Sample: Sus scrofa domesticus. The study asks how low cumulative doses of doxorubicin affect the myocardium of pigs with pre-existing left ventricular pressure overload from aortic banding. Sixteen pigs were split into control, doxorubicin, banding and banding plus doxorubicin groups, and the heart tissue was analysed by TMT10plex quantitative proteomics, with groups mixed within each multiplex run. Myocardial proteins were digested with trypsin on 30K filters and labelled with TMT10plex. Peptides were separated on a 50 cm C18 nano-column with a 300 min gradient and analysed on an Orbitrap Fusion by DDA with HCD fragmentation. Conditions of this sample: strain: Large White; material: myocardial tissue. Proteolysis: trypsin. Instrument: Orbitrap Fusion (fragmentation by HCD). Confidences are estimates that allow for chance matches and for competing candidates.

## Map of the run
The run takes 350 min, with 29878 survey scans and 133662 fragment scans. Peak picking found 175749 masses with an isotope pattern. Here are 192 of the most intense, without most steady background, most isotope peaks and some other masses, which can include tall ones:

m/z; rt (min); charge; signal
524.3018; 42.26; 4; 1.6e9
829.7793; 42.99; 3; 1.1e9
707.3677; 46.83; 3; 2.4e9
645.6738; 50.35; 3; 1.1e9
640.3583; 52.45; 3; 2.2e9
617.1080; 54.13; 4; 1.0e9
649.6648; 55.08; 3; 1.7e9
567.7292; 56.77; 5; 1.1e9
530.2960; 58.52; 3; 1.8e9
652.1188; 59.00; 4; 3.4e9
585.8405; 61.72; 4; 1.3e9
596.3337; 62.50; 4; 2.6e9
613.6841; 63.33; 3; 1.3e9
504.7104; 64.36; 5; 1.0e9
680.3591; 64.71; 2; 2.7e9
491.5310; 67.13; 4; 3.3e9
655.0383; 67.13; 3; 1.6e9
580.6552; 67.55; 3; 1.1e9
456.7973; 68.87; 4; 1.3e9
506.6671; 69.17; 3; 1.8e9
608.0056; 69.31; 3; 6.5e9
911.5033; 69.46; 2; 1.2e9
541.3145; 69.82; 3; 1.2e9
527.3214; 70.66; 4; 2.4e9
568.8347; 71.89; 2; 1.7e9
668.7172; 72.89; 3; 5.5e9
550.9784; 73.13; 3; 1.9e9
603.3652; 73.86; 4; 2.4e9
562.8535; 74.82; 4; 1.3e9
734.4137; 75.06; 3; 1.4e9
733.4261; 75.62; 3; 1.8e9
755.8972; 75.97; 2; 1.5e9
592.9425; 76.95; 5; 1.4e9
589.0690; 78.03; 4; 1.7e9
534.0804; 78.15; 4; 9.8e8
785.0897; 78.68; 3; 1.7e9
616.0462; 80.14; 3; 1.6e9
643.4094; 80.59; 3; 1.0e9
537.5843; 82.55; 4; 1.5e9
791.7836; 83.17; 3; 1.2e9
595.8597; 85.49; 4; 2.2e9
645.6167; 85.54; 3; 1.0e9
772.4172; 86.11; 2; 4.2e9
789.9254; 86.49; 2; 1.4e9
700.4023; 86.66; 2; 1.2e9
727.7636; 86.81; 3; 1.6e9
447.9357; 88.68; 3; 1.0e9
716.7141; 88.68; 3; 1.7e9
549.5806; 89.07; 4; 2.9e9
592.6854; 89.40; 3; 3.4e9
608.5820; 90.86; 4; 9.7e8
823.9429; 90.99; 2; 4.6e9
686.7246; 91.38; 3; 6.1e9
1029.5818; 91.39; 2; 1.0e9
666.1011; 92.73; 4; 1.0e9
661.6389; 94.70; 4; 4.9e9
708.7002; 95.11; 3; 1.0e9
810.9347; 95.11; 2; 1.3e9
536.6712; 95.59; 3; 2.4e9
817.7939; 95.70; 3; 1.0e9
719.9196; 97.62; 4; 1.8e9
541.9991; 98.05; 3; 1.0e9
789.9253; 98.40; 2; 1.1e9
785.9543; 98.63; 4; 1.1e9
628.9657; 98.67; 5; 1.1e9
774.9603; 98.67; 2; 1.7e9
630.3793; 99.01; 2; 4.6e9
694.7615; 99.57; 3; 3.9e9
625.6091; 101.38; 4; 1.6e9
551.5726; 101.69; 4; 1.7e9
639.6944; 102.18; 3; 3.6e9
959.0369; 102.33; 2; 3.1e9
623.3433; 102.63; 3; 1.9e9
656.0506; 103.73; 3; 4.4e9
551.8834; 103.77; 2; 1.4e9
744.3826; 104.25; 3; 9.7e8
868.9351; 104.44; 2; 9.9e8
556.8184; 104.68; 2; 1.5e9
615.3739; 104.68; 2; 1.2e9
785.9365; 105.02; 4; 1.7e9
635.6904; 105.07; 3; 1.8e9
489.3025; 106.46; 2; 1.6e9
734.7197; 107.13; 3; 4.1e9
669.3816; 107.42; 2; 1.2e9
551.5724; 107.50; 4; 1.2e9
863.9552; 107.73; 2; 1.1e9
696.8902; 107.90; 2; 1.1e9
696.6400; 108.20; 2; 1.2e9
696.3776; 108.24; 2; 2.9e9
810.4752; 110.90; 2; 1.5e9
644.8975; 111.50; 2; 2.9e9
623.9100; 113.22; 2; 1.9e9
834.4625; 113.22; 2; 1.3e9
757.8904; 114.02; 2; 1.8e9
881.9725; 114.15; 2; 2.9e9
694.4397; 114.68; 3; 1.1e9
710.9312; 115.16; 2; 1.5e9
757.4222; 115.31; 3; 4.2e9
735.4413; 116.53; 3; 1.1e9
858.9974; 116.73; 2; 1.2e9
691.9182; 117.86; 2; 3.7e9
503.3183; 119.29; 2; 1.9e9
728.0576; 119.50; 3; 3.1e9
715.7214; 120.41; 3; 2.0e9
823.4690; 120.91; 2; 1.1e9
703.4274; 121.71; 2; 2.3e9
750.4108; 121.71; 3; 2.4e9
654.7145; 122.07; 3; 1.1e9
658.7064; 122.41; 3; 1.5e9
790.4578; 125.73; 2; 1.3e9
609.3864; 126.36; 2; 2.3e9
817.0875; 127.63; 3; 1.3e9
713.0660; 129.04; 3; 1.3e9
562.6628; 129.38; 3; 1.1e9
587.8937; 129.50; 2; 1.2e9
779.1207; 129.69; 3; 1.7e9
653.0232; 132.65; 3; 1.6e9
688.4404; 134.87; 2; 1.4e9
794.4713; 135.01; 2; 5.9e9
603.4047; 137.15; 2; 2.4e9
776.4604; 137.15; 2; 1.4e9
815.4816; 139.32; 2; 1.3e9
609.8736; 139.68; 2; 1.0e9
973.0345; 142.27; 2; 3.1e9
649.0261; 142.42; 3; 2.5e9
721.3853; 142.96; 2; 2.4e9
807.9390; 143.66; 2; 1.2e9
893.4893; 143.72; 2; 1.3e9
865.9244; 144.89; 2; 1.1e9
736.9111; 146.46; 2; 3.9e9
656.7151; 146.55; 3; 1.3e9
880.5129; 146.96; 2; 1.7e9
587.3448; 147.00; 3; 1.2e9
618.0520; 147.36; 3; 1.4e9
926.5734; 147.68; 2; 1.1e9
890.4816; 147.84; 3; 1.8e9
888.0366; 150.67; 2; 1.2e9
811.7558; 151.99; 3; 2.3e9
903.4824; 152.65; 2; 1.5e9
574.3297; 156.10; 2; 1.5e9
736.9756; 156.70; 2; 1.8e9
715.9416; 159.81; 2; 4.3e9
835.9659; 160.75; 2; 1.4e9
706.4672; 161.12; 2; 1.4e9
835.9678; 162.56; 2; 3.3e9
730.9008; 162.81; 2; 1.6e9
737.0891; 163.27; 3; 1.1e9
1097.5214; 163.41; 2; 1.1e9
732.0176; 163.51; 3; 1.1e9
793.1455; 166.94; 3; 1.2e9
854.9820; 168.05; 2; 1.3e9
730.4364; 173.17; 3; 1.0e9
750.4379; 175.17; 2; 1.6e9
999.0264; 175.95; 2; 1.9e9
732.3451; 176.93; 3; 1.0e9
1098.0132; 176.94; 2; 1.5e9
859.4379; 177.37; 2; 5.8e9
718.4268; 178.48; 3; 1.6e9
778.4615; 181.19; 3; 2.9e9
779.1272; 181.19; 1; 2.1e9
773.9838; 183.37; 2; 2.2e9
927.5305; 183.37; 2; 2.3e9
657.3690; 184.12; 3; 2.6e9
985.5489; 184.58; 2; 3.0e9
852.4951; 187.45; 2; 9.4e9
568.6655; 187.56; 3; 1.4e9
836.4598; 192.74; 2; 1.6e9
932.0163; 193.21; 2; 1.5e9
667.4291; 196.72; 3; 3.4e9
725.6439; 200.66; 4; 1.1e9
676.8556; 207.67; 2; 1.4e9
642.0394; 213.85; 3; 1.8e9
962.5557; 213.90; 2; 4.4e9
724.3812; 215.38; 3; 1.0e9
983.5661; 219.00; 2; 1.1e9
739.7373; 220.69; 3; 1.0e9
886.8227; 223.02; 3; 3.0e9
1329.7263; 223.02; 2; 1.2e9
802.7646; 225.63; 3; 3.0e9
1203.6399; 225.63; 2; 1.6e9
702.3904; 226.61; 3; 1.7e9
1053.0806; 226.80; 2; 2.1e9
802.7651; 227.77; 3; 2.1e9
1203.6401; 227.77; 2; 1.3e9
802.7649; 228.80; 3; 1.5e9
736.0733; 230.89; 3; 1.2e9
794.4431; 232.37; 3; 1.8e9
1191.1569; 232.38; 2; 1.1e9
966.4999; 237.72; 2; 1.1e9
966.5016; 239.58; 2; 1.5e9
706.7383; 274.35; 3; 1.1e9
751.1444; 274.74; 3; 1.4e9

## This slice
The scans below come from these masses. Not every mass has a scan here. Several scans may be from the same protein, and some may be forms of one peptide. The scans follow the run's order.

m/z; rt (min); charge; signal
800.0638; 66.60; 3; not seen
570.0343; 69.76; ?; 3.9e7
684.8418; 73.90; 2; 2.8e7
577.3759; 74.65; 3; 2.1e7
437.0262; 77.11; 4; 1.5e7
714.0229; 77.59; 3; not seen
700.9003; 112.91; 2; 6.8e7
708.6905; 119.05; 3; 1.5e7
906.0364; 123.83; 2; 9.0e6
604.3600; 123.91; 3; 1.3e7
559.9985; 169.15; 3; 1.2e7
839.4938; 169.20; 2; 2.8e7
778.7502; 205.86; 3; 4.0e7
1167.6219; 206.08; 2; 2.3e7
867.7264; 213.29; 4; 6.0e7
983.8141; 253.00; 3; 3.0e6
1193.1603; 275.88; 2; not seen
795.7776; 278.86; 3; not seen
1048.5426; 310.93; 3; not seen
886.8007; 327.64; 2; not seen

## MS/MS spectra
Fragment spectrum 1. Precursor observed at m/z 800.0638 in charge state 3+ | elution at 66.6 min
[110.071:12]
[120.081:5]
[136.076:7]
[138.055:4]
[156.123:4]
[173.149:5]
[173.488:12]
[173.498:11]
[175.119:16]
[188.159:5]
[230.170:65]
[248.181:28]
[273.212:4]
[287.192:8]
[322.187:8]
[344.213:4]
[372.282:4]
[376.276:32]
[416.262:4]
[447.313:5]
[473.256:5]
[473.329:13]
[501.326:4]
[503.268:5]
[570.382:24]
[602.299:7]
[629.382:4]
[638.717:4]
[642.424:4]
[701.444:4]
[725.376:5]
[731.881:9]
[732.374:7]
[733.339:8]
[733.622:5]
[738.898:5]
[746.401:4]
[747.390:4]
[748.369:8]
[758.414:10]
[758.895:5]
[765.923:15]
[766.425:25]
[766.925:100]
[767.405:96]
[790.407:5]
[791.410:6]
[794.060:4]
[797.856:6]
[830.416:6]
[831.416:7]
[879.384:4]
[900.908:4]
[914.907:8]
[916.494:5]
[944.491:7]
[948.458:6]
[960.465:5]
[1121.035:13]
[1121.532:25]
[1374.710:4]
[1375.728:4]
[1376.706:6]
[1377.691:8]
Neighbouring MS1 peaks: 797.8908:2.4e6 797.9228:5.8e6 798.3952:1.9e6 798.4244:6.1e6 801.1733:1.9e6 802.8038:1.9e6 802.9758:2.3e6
Peak labels: none
Best candidate: unidentified

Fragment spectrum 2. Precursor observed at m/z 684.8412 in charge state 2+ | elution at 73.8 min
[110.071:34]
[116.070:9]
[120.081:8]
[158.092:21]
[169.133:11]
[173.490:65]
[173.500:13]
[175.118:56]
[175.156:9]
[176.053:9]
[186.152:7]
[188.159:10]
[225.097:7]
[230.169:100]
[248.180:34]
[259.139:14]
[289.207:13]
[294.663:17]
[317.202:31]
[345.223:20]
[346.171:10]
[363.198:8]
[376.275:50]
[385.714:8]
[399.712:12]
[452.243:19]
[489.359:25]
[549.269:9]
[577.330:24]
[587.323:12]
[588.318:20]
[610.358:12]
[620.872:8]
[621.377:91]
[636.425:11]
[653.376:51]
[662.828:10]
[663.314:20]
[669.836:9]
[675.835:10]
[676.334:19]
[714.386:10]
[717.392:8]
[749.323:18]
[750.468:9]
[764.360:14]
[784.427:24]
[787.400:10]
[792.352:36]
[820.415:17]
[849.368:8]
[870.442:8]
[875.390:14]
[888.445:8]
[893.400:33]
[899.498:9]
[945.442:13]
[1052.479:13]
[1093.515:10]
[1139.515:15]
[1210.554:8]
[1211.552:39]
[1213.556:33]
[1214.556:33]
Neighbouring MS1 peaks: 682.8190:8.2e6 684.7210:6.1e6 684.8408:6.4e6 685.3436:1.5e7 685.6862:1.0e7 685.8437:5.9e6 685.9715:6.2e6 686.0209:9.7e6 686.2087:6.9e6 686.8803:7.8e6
Peak labels: none
Best candidate: unknown

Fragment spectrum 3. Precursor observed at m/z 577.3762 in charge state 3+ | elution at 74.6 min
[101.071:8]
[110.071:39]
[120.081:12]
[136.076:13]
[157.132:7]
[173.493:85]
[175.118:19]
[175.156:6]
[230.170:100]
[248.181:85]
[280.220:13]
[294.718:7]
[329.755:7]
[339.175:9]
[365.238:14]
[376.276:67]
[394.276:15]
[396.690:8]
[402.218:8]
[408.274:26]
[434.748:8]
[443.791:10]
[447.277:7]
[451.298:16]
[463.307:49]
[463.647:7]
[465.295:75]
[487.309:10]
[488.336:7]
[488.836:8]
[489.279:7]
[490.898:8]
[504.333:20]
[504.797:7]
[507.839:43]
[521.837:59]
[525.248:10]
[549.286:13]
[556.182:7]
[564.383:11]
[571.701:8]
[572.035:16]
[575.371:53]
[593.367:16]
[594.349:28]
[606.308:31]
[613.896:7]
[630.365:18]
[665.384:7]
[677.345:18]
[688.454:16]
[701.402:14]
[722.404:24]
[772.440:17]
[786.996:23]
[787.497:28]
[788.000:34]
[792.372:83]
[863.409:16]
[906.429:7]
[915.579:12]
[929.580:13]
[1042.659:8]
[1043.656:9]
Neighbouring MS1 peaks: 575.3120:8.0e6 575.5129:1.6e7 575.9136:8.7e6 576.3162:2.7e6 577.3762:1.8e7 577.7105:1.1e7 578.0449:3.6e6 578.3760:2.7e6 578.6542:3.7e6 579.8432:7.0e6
Peak labels:
- y1, 376.276
- y2, 504.333
- y3, 575.371
- y4, 688.454
- y6, 915.579
- b3²⁺, 408.274
- b4, 929.580
- b4²⁺, 465.295
- b5, 1042.659
- b5²⁺, 521.837
- b7²⁺, 613.896
- y2-NH3, 487.309
- p-NH3³⁺, 571.701
- Q immonium, 101.071
- cleaved tag, 230.170
- b5 isotope, 1043.656
Best candidate: [TMT6plex]-K[TMT6plex]VENLIAQK[TMT6plex], 0.99

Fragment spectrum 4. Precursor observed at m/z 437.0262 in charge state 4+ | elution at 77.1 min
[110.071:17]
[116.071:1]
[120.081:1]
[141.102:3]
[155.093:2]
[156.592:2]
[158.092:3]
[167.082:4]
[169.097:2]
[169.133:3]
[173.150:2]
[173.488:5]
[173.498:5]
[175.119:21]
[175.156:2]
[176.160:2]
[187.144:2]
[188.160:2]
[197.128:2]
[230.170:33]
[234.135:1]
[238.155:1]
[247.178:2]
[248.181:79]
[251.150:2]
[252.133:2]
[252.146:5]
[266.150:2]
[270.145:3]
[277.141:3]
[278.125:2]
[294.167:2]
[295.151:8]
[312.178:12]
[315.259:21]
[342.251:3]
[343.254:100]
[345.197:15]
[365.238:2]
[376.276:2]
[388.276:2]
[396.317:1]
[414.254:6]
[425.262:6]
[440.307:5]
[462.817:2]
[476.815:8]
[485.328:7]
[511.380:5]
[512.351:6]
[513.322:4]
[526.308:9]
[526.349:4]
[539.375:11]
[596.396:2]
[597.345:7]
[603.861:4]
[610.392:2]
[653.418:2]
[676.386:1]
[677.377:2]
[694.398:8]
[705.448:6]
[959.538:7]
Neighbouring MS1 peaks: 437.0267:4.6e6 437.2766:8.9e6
Peak labels: none
Best candidate: unassigned

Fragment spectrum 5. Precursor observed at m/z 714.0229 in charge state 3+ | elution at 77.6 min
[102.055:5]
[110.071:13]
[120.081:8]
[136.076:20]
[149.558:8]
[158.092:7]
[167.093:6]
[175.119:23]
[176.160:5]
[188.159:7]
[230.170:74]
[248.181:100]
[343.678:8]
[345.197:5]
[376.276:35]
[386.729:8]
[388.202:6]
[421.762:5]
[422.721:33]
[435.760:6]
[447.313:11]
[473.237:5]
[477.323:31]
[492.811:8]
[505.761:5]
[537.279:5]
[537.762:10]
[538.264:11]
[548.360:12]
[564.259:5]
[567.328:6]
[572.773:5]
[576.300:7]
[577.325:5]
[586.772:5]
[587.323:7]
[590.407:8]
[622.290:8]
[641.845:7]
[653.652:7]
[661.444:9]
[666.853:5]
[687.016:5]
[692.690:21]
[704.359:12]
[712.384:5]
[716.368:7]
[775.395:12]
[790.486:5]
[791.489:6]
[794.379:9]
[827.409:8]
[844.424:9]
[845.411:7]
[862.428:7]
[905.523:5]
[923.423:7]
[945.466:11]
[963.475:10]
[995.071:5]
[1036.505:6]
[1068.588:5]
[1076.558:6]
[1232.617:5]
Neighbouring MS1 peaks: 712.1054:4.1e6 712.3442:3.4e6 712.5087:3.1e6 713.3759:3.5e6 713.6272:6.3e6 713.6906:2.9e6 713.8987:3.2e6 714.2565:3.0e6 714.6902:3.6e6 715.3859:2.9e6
Peak labels:
- y1, 175.119
- y4, 537.279
- y6, 794.379
- y7, 923.423
- y8, 1036.505
- b1, 345.197
- b5²⁺, 422.721
- y1-NH3, 158.092
- b4-NH3, 712.384
- b5-NH3, 827.409
- p-CH4SO³⁺, 692.690
- E immonium, 102.055
- F immonium, 120.081
- cleaved tag, 230.170
Best candidate: [TMT6plex]-DRVEDLM[Oxidation]LEQESQFR, 0.99

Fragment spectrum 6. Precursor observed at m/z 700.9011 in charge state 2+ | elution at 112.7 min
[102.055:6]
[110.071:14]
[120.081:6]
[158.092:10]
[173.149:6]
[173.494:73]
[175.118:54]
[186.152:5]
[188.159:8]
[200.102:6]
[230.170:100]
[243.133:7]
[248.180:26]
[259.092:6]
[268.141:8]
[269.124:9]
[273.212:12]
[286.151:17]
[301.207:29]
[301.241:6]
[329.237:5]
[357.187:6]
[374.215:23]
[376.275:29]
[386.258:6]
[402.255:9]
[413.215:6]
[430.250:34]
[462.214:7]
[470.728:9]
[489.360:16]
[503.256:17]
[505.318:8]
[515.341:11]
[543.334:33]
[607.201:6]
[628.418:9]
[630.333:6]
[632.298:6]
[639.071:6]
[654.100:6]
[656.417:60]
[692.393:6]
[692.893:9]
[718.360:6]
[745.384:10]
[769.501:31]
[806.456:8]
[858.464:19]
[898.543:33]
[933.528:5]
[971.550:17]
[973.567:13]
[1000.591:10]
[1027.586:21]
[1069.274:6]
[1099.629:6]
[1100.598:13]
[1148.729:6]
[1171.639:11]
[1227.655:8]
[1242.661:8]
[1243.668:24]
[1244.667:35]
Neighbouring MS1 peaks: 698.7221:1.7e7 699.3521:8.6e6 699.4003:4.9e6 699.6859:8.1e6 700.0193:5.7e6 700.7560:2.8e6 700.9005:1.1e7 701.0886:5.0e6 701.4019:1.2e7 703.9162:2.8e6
Peak labels:
- y1, 175.118
- y3, 374.215
- y4, 503.256
- y5, 632.298
- y6, 745.384
- y7, 858.464
- y8, 971.550
- y9, 1100.598
- b1, 301.207
- b2, 430.250
- b3, 543.334
- b4, 656.417
- b5, 769.501
- b6, 898.543
- b7, 1027.586
- y1-NH3, 158.092
- y2-NH3, 286.151
- y3-NH3, 357.187
- a1, 273.212
- a2, 402.255
- a3, 515.341
- a4, 628.418
- p-NH3²⁺, 692.393
- int. AQ, 200.102
- int. EL, 243.133
- int. EE, 259.092
- E immonium, 102.055
- cleaved tag, 230.170
- p-NH3²⁺ isotope, 692.893
Best candidate: [TMT6plex]-AELLLEEAQR, 0.99

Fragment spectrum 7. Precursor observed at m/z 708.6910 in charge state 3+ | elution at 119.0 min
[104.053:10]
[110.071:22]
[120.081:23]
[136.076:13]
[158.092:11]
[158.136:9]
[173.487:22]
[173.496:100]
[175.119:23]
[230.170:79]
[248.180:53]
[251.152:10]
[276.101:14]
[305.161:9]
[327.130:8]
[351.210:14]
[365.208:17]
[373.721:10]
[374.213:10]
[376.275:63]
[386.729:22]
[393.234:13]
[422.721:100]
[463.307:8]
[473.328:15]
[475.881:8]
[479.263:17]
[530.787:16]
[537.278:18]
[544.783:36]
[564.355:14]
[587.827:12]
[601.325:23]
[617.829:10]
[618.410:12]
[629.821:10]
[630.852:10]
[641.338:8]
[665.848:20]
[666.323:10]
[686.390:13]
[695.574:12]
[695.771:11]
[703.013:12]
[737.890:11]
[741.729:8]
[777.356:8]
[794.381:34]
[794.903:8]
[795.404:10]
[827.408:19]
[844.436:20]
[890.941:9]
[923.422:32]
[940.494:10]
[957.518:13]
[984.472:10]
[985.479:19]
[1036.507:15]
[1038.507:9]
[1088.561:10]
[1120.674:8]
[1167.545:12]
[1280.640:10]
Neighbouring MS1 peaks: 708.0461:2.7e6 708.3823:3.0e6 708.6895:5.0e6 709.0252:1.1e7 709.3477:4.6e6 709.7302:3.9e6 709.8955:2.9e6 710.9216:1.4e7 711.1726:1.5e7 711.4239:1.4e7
Compared with scan 5, this peptide measures about 16.00 Da lighter. Recurring here: scan 5's b5²⁺, y1, y4, y6, y7 and y8.
Peak labels:
- y1, 175.119
- y4, 537.278
- y5, 666.323
- y6, 794.381
- y7, 923.422
- y8, 1036.507
- y9, 1167.545
- y10, 1280.640
- b2²⁺, 251.152
- b4²⁺, 365.208
- b5, 844.436
- b5²⁺, 422.721
- b6, 957.518
- b6²⁺, 479.263
- b7, 1088.561
- b7²⁺, 544.783
- b8²⁺, 601.325
- b9²⁺, 665.848
- y1-NH3, 158.092
- y2-NH3, 305.161
- y6-NH3, 777.356
- b5-NH3, 827.408
- b6-NH3, 940.494
- p-NH3³⁺, 703.013
- M immonium, 104.053
- F immonium, 120.081
- cleaved tag, 230.170
Best candidate: [TMT6plex]-DRVEDLMLEQESQFR, 0.99

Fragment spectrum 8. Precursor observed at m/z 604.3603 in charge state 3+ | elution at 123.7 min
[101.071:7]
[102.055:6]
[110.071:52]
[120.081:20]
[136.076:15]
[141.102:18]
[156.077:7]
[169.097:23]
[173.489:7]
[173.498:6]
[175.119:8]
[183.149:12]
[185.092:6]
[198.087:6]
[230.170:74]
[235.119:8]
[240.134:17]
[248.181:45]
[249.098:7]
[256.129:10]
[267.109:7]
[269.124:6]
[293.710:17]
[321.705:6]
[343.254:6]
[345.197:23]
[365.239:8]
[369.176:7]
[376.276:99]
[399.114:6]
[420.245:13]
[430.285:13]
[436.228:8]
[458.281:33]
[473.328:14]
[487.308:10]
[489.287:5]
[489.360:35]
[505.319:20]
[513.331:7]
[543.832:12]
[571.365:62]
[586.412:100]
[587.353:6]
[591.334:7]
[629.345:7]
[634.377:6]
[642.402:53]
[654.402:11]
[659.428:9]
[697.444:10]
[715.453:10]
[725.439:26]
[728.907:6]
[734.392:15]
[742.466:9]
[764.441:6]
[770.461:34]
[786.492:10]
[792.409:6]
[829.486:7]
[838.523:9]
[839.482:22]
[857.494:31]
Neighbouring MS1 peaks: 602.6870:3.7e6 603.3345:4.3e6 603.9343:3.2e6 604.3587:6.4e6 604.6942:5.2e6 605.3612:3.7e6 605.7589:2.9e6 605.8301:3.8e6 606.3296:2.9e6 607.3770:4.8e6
Peak labels:
- y1, 376.276
- y2, 489.360
- y3, 586.412
- y3²⁺, 293.710
- y4, 715.453
- y5, 786.492
- b1, 345.197
- b2, 458.281
- b3, 571.365
- b4, 642.402
- b5, 770.461
- b6, 857.494
- y4-H2O, 697.444
- b6-H2O, 839.482
- a2, 430.285
- a5, 742.466
- int. PA-CO, 141.102
- int. PA, 169.097
- int. SP, 185.092
- int. PAA, 240.134
- int. SPA, 256.129
- int. PAAE, 369.176
- Q immonium, 101.071
- E immonium, 102.055
- cleaved tag, 230.170
Best candidate: [TMT6plex]-DILAQSPAAEPLK[TMT6plex], 0.99

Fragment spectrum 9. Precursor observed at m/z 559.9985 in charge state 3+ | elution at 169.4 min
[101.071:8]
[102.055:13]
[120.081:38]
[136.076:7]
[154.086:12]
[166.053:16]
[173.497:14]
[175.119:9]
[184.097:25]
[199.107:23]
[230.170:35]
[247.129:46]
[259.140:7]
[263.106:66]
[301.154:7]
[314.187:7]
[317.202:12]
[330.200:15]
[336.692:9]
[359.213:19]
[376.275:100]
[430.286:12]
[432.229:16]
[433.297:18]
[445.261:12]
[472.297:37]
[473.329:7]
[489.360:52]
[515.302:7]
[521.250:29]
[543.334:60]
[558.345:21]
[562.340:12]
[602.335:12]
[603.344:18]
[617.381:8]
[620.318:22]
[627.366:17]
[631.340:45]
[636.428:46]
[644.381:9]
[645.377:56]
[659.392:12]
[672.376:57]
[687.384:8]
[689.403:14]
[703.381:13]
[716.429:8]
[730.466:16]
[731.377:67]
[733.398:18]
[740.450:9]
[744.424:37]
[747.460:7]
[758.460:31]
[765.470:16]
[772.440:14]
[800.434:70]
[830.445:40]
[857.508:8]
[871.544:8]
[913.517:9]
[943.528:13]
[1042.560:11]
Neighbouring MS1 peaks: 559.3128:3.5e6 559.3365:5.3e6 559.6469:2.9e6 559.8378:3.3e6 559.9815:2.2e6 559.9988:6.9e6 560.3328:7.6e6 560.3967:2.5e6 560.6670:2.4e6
Peak labels:
- y1, 376.275
- y2, 489.360
- y3, 636.428
- y4, 765.470
- b1, 359.213
- b2, 472.297
- b3, 543.334
- b4, 672.376
- b5, 800.434
- b6, 913.517
- b7, 1042.560
- y4-H2O, 747.460
- a4, 644.381
- a5, 772.440
- Q immonium, 101.071
- E immonium, 102.055
- F immonium, 120.081
- cleaved tag, 230.170
Best candidate: [TMT6plex]-ELAEQLEFIK[TMT6plex], 0.99

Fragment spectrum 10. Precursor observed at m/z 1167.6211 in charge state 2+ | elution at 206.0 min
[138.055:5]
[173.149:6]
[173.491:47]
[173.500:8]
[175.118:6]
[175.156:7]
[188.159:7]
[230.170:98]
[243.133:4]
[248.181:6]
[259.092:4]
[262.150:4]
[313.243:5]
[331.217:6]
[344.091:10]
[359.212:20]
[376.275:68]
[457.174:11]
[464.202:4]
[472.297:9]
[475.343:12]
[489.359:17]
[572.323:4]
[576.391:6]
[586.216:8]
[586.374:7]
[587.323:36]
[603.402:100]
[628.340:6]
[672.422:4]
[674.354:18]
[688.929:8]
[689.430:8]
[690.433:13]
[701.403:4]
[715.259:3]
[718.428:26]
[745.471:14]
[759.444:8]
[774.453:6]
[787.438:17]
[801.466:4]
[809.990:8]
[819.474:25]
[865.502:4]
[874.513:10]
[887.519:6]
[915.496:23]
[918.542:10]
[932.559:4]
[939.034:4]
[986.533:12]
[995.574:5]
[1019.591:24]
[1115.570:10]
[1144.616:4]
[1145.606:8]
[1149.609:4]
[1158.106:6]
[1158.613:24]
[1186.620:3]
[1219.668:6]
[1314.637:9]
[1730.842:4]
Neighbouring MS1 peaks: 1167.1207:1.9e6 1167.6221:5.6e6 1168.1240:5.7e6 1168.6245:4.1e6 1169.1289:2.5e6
Peak labels:
- y1, 376.275
- y2, 475.343
- y3, 576.391
- y4, 690.433
- y5, 819.474
- y6, 932.559
- y7, 1019.591
- y9, 1219.668
- b1, 359.212
- b2, 472.297
- b3, 587.323
- b4, 674.354
- b5, 787.438
- b6, 915.496
- b7, 986.533
- b8, 1115.570
- b9, 1186.620
- y4-H2O, 672.422
- y5-H2O, 801.466
- a1, 331.217
- a5, 759.444
- p-H2O²⁺, 1158.613
- cleaved tag, 230.170
Best candidate: [TMT6plex]-ELDSLQAEAESLENTVK[TMT6plex], 0.99

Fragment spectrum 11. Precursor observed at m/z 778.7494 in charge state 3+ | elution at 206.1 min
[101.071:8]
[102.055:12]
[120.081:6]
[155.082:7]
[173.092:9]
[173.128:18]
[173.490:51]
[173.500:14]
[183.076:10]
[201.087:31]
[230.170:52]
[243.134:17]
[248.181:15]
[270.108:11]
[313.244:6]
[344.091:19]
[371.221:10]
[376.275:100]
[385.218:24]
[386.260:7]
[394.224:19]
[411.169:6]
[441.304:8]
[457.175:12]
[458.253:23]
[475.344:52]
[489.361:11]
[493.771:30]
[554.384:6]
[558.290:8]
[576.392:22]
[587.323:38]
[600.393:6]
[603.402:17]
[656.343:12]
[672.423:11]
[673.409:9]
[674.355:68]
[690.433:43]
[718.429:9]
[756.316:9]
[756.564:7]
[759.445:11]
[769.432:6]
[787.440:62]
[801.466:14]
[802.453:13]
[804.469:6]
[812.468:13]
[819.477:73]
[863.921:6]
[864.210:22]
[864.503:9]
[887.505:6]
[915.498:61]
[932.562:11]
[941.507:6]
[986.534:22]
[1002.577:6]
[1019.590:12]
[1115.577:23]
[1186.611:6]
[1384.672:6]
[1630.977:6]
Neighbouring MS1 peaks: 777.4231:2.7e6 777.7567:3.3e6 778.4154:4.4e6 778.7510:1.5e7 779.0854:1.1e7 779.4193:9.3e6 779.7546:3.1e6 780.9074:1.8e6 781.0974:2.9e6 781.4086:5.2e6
Same neutral mass as scan 10, in a different charge state and at about the same time. Shared peaks include that scan's b9, y1, y2, y3, y4, y5, y6 and y7.
Peak labels:
- y1, 376.275
- y2, 475.344
- y3, 576.392
- y4, 690.433
- y5, 819.477
- y6, 932.562
- y7, 1019.590
- b3, 587.323
- b4, 674.355
- b5, 787.440
- b6, 915.498
- b7, 986.534
- b8, 1115.577
- b9, 1186.611
- y4-H2O, 672.423
- y4-NH3, 673.409
- y5-H2O, 801.466
- y5-NH3, 802.453
- b4-H2O, 656.343
- b5-H2O, 769.432
- b11-H2O, 1384.672
- a5, 759.445
- a6, 887.505
- int. AE-CO, 173.092
- int. AE-H2O, 183.076
- int. AE, 201.087
- int. LE, 243.134
- Q immonium, 101.071
- E immonium, 102.055
- cleaved tag, 230.170
Best candidate: [TMT6plex]-ELDSLQAEAESLENTVK[TMT6plex], 0.99

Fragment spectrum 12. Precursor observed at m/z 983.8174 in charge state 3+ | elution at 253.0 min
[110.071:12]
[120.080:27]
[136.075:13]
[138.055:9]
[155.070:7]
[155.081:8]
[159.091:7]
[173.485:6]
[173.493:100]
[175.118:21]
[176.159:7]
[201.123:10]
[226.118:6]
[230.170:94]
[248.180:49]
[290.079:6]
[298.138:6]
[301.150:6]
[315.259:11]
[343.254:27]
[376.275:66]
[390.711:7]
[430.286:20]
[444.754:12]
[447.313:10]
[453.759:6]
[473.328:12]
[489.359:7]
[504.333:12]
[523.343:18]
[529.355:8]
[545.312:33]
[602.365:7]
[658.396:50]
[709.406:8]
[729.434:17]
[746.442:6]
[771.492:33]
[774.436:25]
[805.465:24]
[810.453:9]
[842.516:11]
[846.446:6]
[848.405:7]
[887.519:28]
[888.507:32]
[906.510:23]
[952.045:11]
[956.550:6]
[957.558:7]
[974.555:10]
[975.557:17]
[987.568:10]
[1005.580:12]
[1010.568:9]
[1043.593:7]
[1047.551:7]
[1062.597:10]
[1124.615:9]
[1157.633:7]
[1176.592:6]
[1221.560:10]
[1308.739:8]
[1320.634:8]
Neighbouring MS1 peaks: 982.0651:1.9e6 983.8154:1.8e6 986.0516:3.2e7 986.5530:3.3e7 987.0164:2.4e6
Peak labels:
- y1, 175.118
- b2, 430.286
- b3, 545.312
- b4, 658.396
- b5, 805.465
- b6, 906.510
- b7, 1005.580
- b8, 1062.597
- y6-CH4SO, 848.405
- y10-CH4SO, 1221.560
- y11-CH4SO, 1320.634
- b6-H2O, 888.507
- b7-H2O, 987.568
- F immonium, 120.080
- W immonium, 159.091
- cleaved tag, 230.170
Best candidate: [TMT6plex]-SLDIFTVGSSGDGVVTNSAWEM[Oxidation]FQR at M+1, 0.85

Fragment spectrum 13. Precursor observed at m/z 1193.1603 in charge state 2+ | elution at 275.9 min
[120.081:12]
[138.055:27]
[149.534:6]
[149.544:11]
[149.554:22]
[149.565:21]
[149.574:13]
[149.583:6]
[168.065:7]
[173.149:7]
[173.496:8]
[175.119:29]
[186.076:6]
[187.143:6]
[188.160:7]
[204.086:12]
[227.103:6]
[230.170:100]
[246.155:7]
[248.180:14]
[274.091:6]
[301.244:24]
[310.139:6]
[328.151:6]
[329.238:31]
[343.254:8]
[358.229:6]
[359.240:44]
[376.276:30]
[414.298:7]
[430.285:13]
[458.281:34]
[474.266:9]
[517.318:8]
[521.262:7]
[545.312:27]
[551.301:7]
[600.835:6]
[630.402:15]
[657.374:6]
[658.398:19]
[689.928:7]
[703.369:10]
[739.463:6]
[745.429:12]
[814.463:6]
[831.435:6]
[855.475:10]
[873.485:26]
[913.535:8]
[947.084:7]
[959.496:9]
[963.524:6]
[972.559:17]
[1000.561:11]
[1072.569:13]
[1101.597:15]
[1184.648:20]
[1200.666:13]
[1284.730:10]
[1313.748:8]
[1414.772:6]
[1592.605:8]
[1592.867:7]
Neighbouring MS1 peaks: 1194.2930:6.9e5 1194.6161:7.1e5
Peak labels:
- y1, 175.119
- y2, 246.155
- y3, 359.240
- y4, 474.266
- y7, 703.369
- y8, 831.435
- y9, 959.496
- y10, 1072.569
- y12, 1284.730
- b1, 329.238
- b2, 458.281
- b3, 545.312
- b4, 658.398
- b5, 745.429
- b6, 873.485
- b7, 972.559
- b8, 1101.597
- b9, 1200.666
- b10, 1313.748
- b6-H2O, 855.475
- a1, 301.244
- a2, 430.285
- a3, 517.318
- a4, 630.402
- p-NH3²⁺, 1184.648
- cleaved tag, 230.170
Best candidate: [TMT6plex]-VESLSQVEVILQQSAADIAR, 0.99

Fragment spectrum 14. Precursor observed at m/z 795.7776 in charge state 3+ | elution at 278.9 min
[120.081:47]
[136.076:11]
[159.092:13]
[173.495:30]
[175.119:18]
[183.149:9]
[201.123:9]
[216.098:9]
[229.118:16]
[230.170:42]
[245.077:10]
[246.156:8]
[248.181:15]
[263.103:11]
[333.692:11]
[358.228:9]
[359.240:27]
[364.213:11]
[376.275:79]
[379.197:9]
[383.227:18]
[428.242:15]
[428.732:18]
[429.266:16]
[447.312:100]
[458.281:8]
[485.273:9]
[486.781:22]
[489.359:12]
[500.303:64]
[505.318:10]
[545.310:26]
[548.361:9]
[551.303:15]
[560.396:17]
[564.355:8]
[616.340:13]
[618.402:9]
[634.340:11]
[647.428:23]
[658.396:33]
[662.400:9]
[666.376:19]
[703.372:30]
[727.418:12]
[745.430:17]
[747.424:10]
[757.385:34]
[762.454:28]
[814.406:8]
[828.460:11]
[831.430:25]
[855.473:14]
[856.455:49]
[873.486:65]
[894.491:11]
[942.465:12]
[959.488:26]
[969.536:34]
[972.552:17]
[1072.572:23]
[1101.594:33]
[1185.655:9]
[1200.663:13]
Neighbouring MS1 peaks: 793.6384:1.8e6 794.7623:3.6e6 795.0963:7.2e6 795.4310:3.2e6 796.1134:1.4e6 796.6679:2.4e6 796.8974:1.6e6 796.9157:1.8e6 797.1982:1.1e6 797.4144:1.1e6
The same neutral mass as scan 13, in a different charge state, but 3 min later. The peaks in common include scan 13's b9, y1, y2, y3, y7, y8, y9 and y10.
Peak labels:
- y1, 175.119
- y2, 246.156
- y3, 359.240
- y6, 616.340
- y7, 703.372
- y8, 831.430
- y9, 959.488
- y10, 1072.572
- y11, 1185.655
- b2, 458.281
- b3, 545.310
- b4, 658.396
- b5, 745.430
- b6, 873.486
- b7, 972.552
- b8, 1101.594
- b9, 1200.663
- y8-NH3, 814.406
- y9-NH3, 942.465
- b5-H2O, 727.418
- b6-H2O, 855.473
- b6-NH3, 856.455
- cleaved tag, 230.170
Best candidate: [TMT6plex]-VESLSQVEVILQQSAADIAR, 0.99
Probable second peptide in the scan: [TMT6plex]-QAAPC[Carbamidomethyl]VLFFDELDSIAK[TMT6plex], 3+, precursor 794.76. Ions: y1 376.275, b2 429.266, y2 447.312, b3 500.303, y3 560.396, y4 647.428, b5 757.385, y5 762.454, b7 969.536

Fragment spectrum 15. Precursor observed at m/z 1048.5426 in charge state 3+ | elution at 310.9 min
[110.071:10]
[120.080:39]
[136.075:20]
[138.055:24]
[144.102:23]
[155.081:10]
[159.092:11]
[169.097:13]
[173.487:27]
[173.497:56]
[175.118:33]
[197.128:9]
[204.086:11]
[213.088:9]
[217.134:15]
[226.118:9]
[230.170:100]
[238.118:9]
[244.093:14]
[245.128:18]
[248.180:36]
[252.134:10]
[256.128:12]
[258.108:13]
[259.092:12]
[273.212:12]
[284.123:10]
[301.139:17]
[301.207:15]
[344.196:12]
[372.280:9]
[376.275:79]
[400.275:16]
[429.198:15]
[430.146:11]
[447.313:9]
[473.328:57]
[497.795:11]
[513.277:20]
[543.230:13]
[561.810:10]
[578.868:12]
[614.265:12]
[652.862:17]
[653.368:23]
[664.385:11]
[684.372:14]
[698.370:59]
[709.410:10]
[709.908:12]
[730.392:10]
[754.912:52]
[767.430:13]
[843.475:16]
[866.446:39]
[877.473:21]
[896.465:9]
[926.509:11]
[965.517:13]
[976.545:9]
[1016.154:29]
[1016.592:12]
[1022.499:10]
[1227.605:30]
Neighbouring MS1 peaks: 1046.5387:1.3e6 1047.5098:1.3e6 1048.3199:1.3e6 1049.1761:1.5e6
Peak labels:
- y1, 376.275
- y2, 473.328
- y4, 767.430
- y5, 896.465
- b2, 400.275
- b4, 664.385
- b6, 866.446
- b7, 965.517
- b9, 1227.605
- a2, 372.280
- int. PGT-H2O, 238.118
- int. PGT, 256.128
- F immonium, 120.080
- Y immonium, 136.075
- cleaved tag, 230.170
Best candidate: [TMT6plex]-GIYTSDVFDIFPGTYQTLEM[Oxidation]FPK[TMT6plex], 0.90

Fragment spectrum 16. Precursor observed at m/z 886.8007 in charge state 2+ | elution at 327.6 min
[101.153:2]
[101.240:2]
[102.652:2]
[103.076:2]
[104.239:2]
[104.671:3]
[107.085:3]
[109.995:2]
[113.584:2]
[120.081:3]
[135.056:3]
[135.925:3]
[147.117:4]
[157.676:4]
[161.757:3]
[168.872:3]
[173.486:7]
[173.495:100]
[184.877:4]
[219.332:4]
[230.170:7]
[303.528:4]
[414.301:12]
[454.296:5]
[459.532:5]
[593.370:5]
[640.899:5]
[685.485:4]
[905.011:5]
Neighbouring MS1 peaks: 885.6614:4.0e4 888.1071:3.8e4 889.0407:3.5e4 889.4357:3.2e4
Peak labels: none
Best candidate: unknown

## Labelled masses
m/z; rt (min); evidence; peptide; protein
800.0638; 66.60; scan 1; no label; -
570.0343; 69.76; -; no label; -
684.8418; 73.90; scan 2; no label; -
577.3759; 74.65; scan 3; [TMT6plex]-K[TMT6plex]VENLIAQK[TMT6plex]; Laminin subunit beta-1 (A0A8D0N4K9)
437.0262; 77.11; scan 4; no label; -
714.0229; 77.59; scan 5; [TMT6plex]-DRVEDLM[Oxidation]LEQESQFR; Laminin subunit beta-1 (A0A8D0N4K9)
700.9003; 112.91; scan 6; [TMT6plex]-AELLLEEAQR; Laminin subunit beta-1 (A0A8D0N4K9)
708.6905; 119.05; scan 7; [TMT6plex]-DRVEDLMLEQESQFR; Laminin subunit beta-1 (A0A8D0N4K9)
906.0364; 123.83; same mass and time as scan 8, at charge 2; [TMT6plex]-DILAQSPAAEPLK[TMT6plex]; Laminin subunit beta-1 (A0A8D0N4K9)
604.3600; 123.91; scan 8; [TMT6plex]-DILAQSPAAEPLK[TMT6plex]; Laminin subunit beta-1 (A0A8D0N4K9)
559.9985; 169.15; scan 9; [TMT6plex]-ELAEQLEFIK[TMT6plex]; Laminin subunit beta-1 (A0A8D0N4K9)
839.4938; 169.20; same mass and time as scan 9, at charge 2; [TMT6plex]-ELAEQLEFIK[TMT6plex]; Laminin subunit beta-1 (A0A8D0N4K9)
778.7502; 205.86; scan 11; [TMT6plex]-ELDSLQAEAESLENTVK[TMT6plex]; Laminin subunit beta-1 (A0A8D0N4K9)
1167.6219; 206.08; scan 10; [TMT6plex]-ELDSLQAEAESLENTVK[TMT6plex]; Laminin subunit beta-1 (A0A8D0N4K9)
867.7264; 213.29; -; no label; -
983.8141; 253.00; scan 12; [TMT6plex]-SLDIFTVGSSGDGVVTNSAWEM[Oxidation]FQR at M+1; Laminin subunit beta-1 (A0A8D0N4K9)
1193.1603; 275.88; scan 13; [TMT6plex]-VESLSQVEVILQQSAADIAR; Laminin subunit beta-1 (A0A8D0N4K9)
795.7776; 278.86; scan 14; [TMT6plex]-VESLSQVEVILQQSAADIAR; Laminin subunit beta-1 (A0A8D0N4K9)
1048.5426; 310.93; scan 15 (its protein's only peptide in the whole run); [TMT6plex]-GIYTSDVFDIFPGTYQTLEM[Oxidation]FPK[TMT6plex]; Ceruloplasmin (A0A8D1C964) (rests on one peptide)
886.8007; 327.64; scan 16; no label; -

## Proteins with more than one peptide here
- Scans 3, 5, 6, 7, 8, 9, 10, 11, 12, 13 and 14: 8 peptides of Laminin subunit beta-1 (A0A8D0N4K9). These scans cover residues 719-743, 1239-1251, 1291-1317, 1361-1375, 1558-1587 and 1707-1715 of its 1793 residues.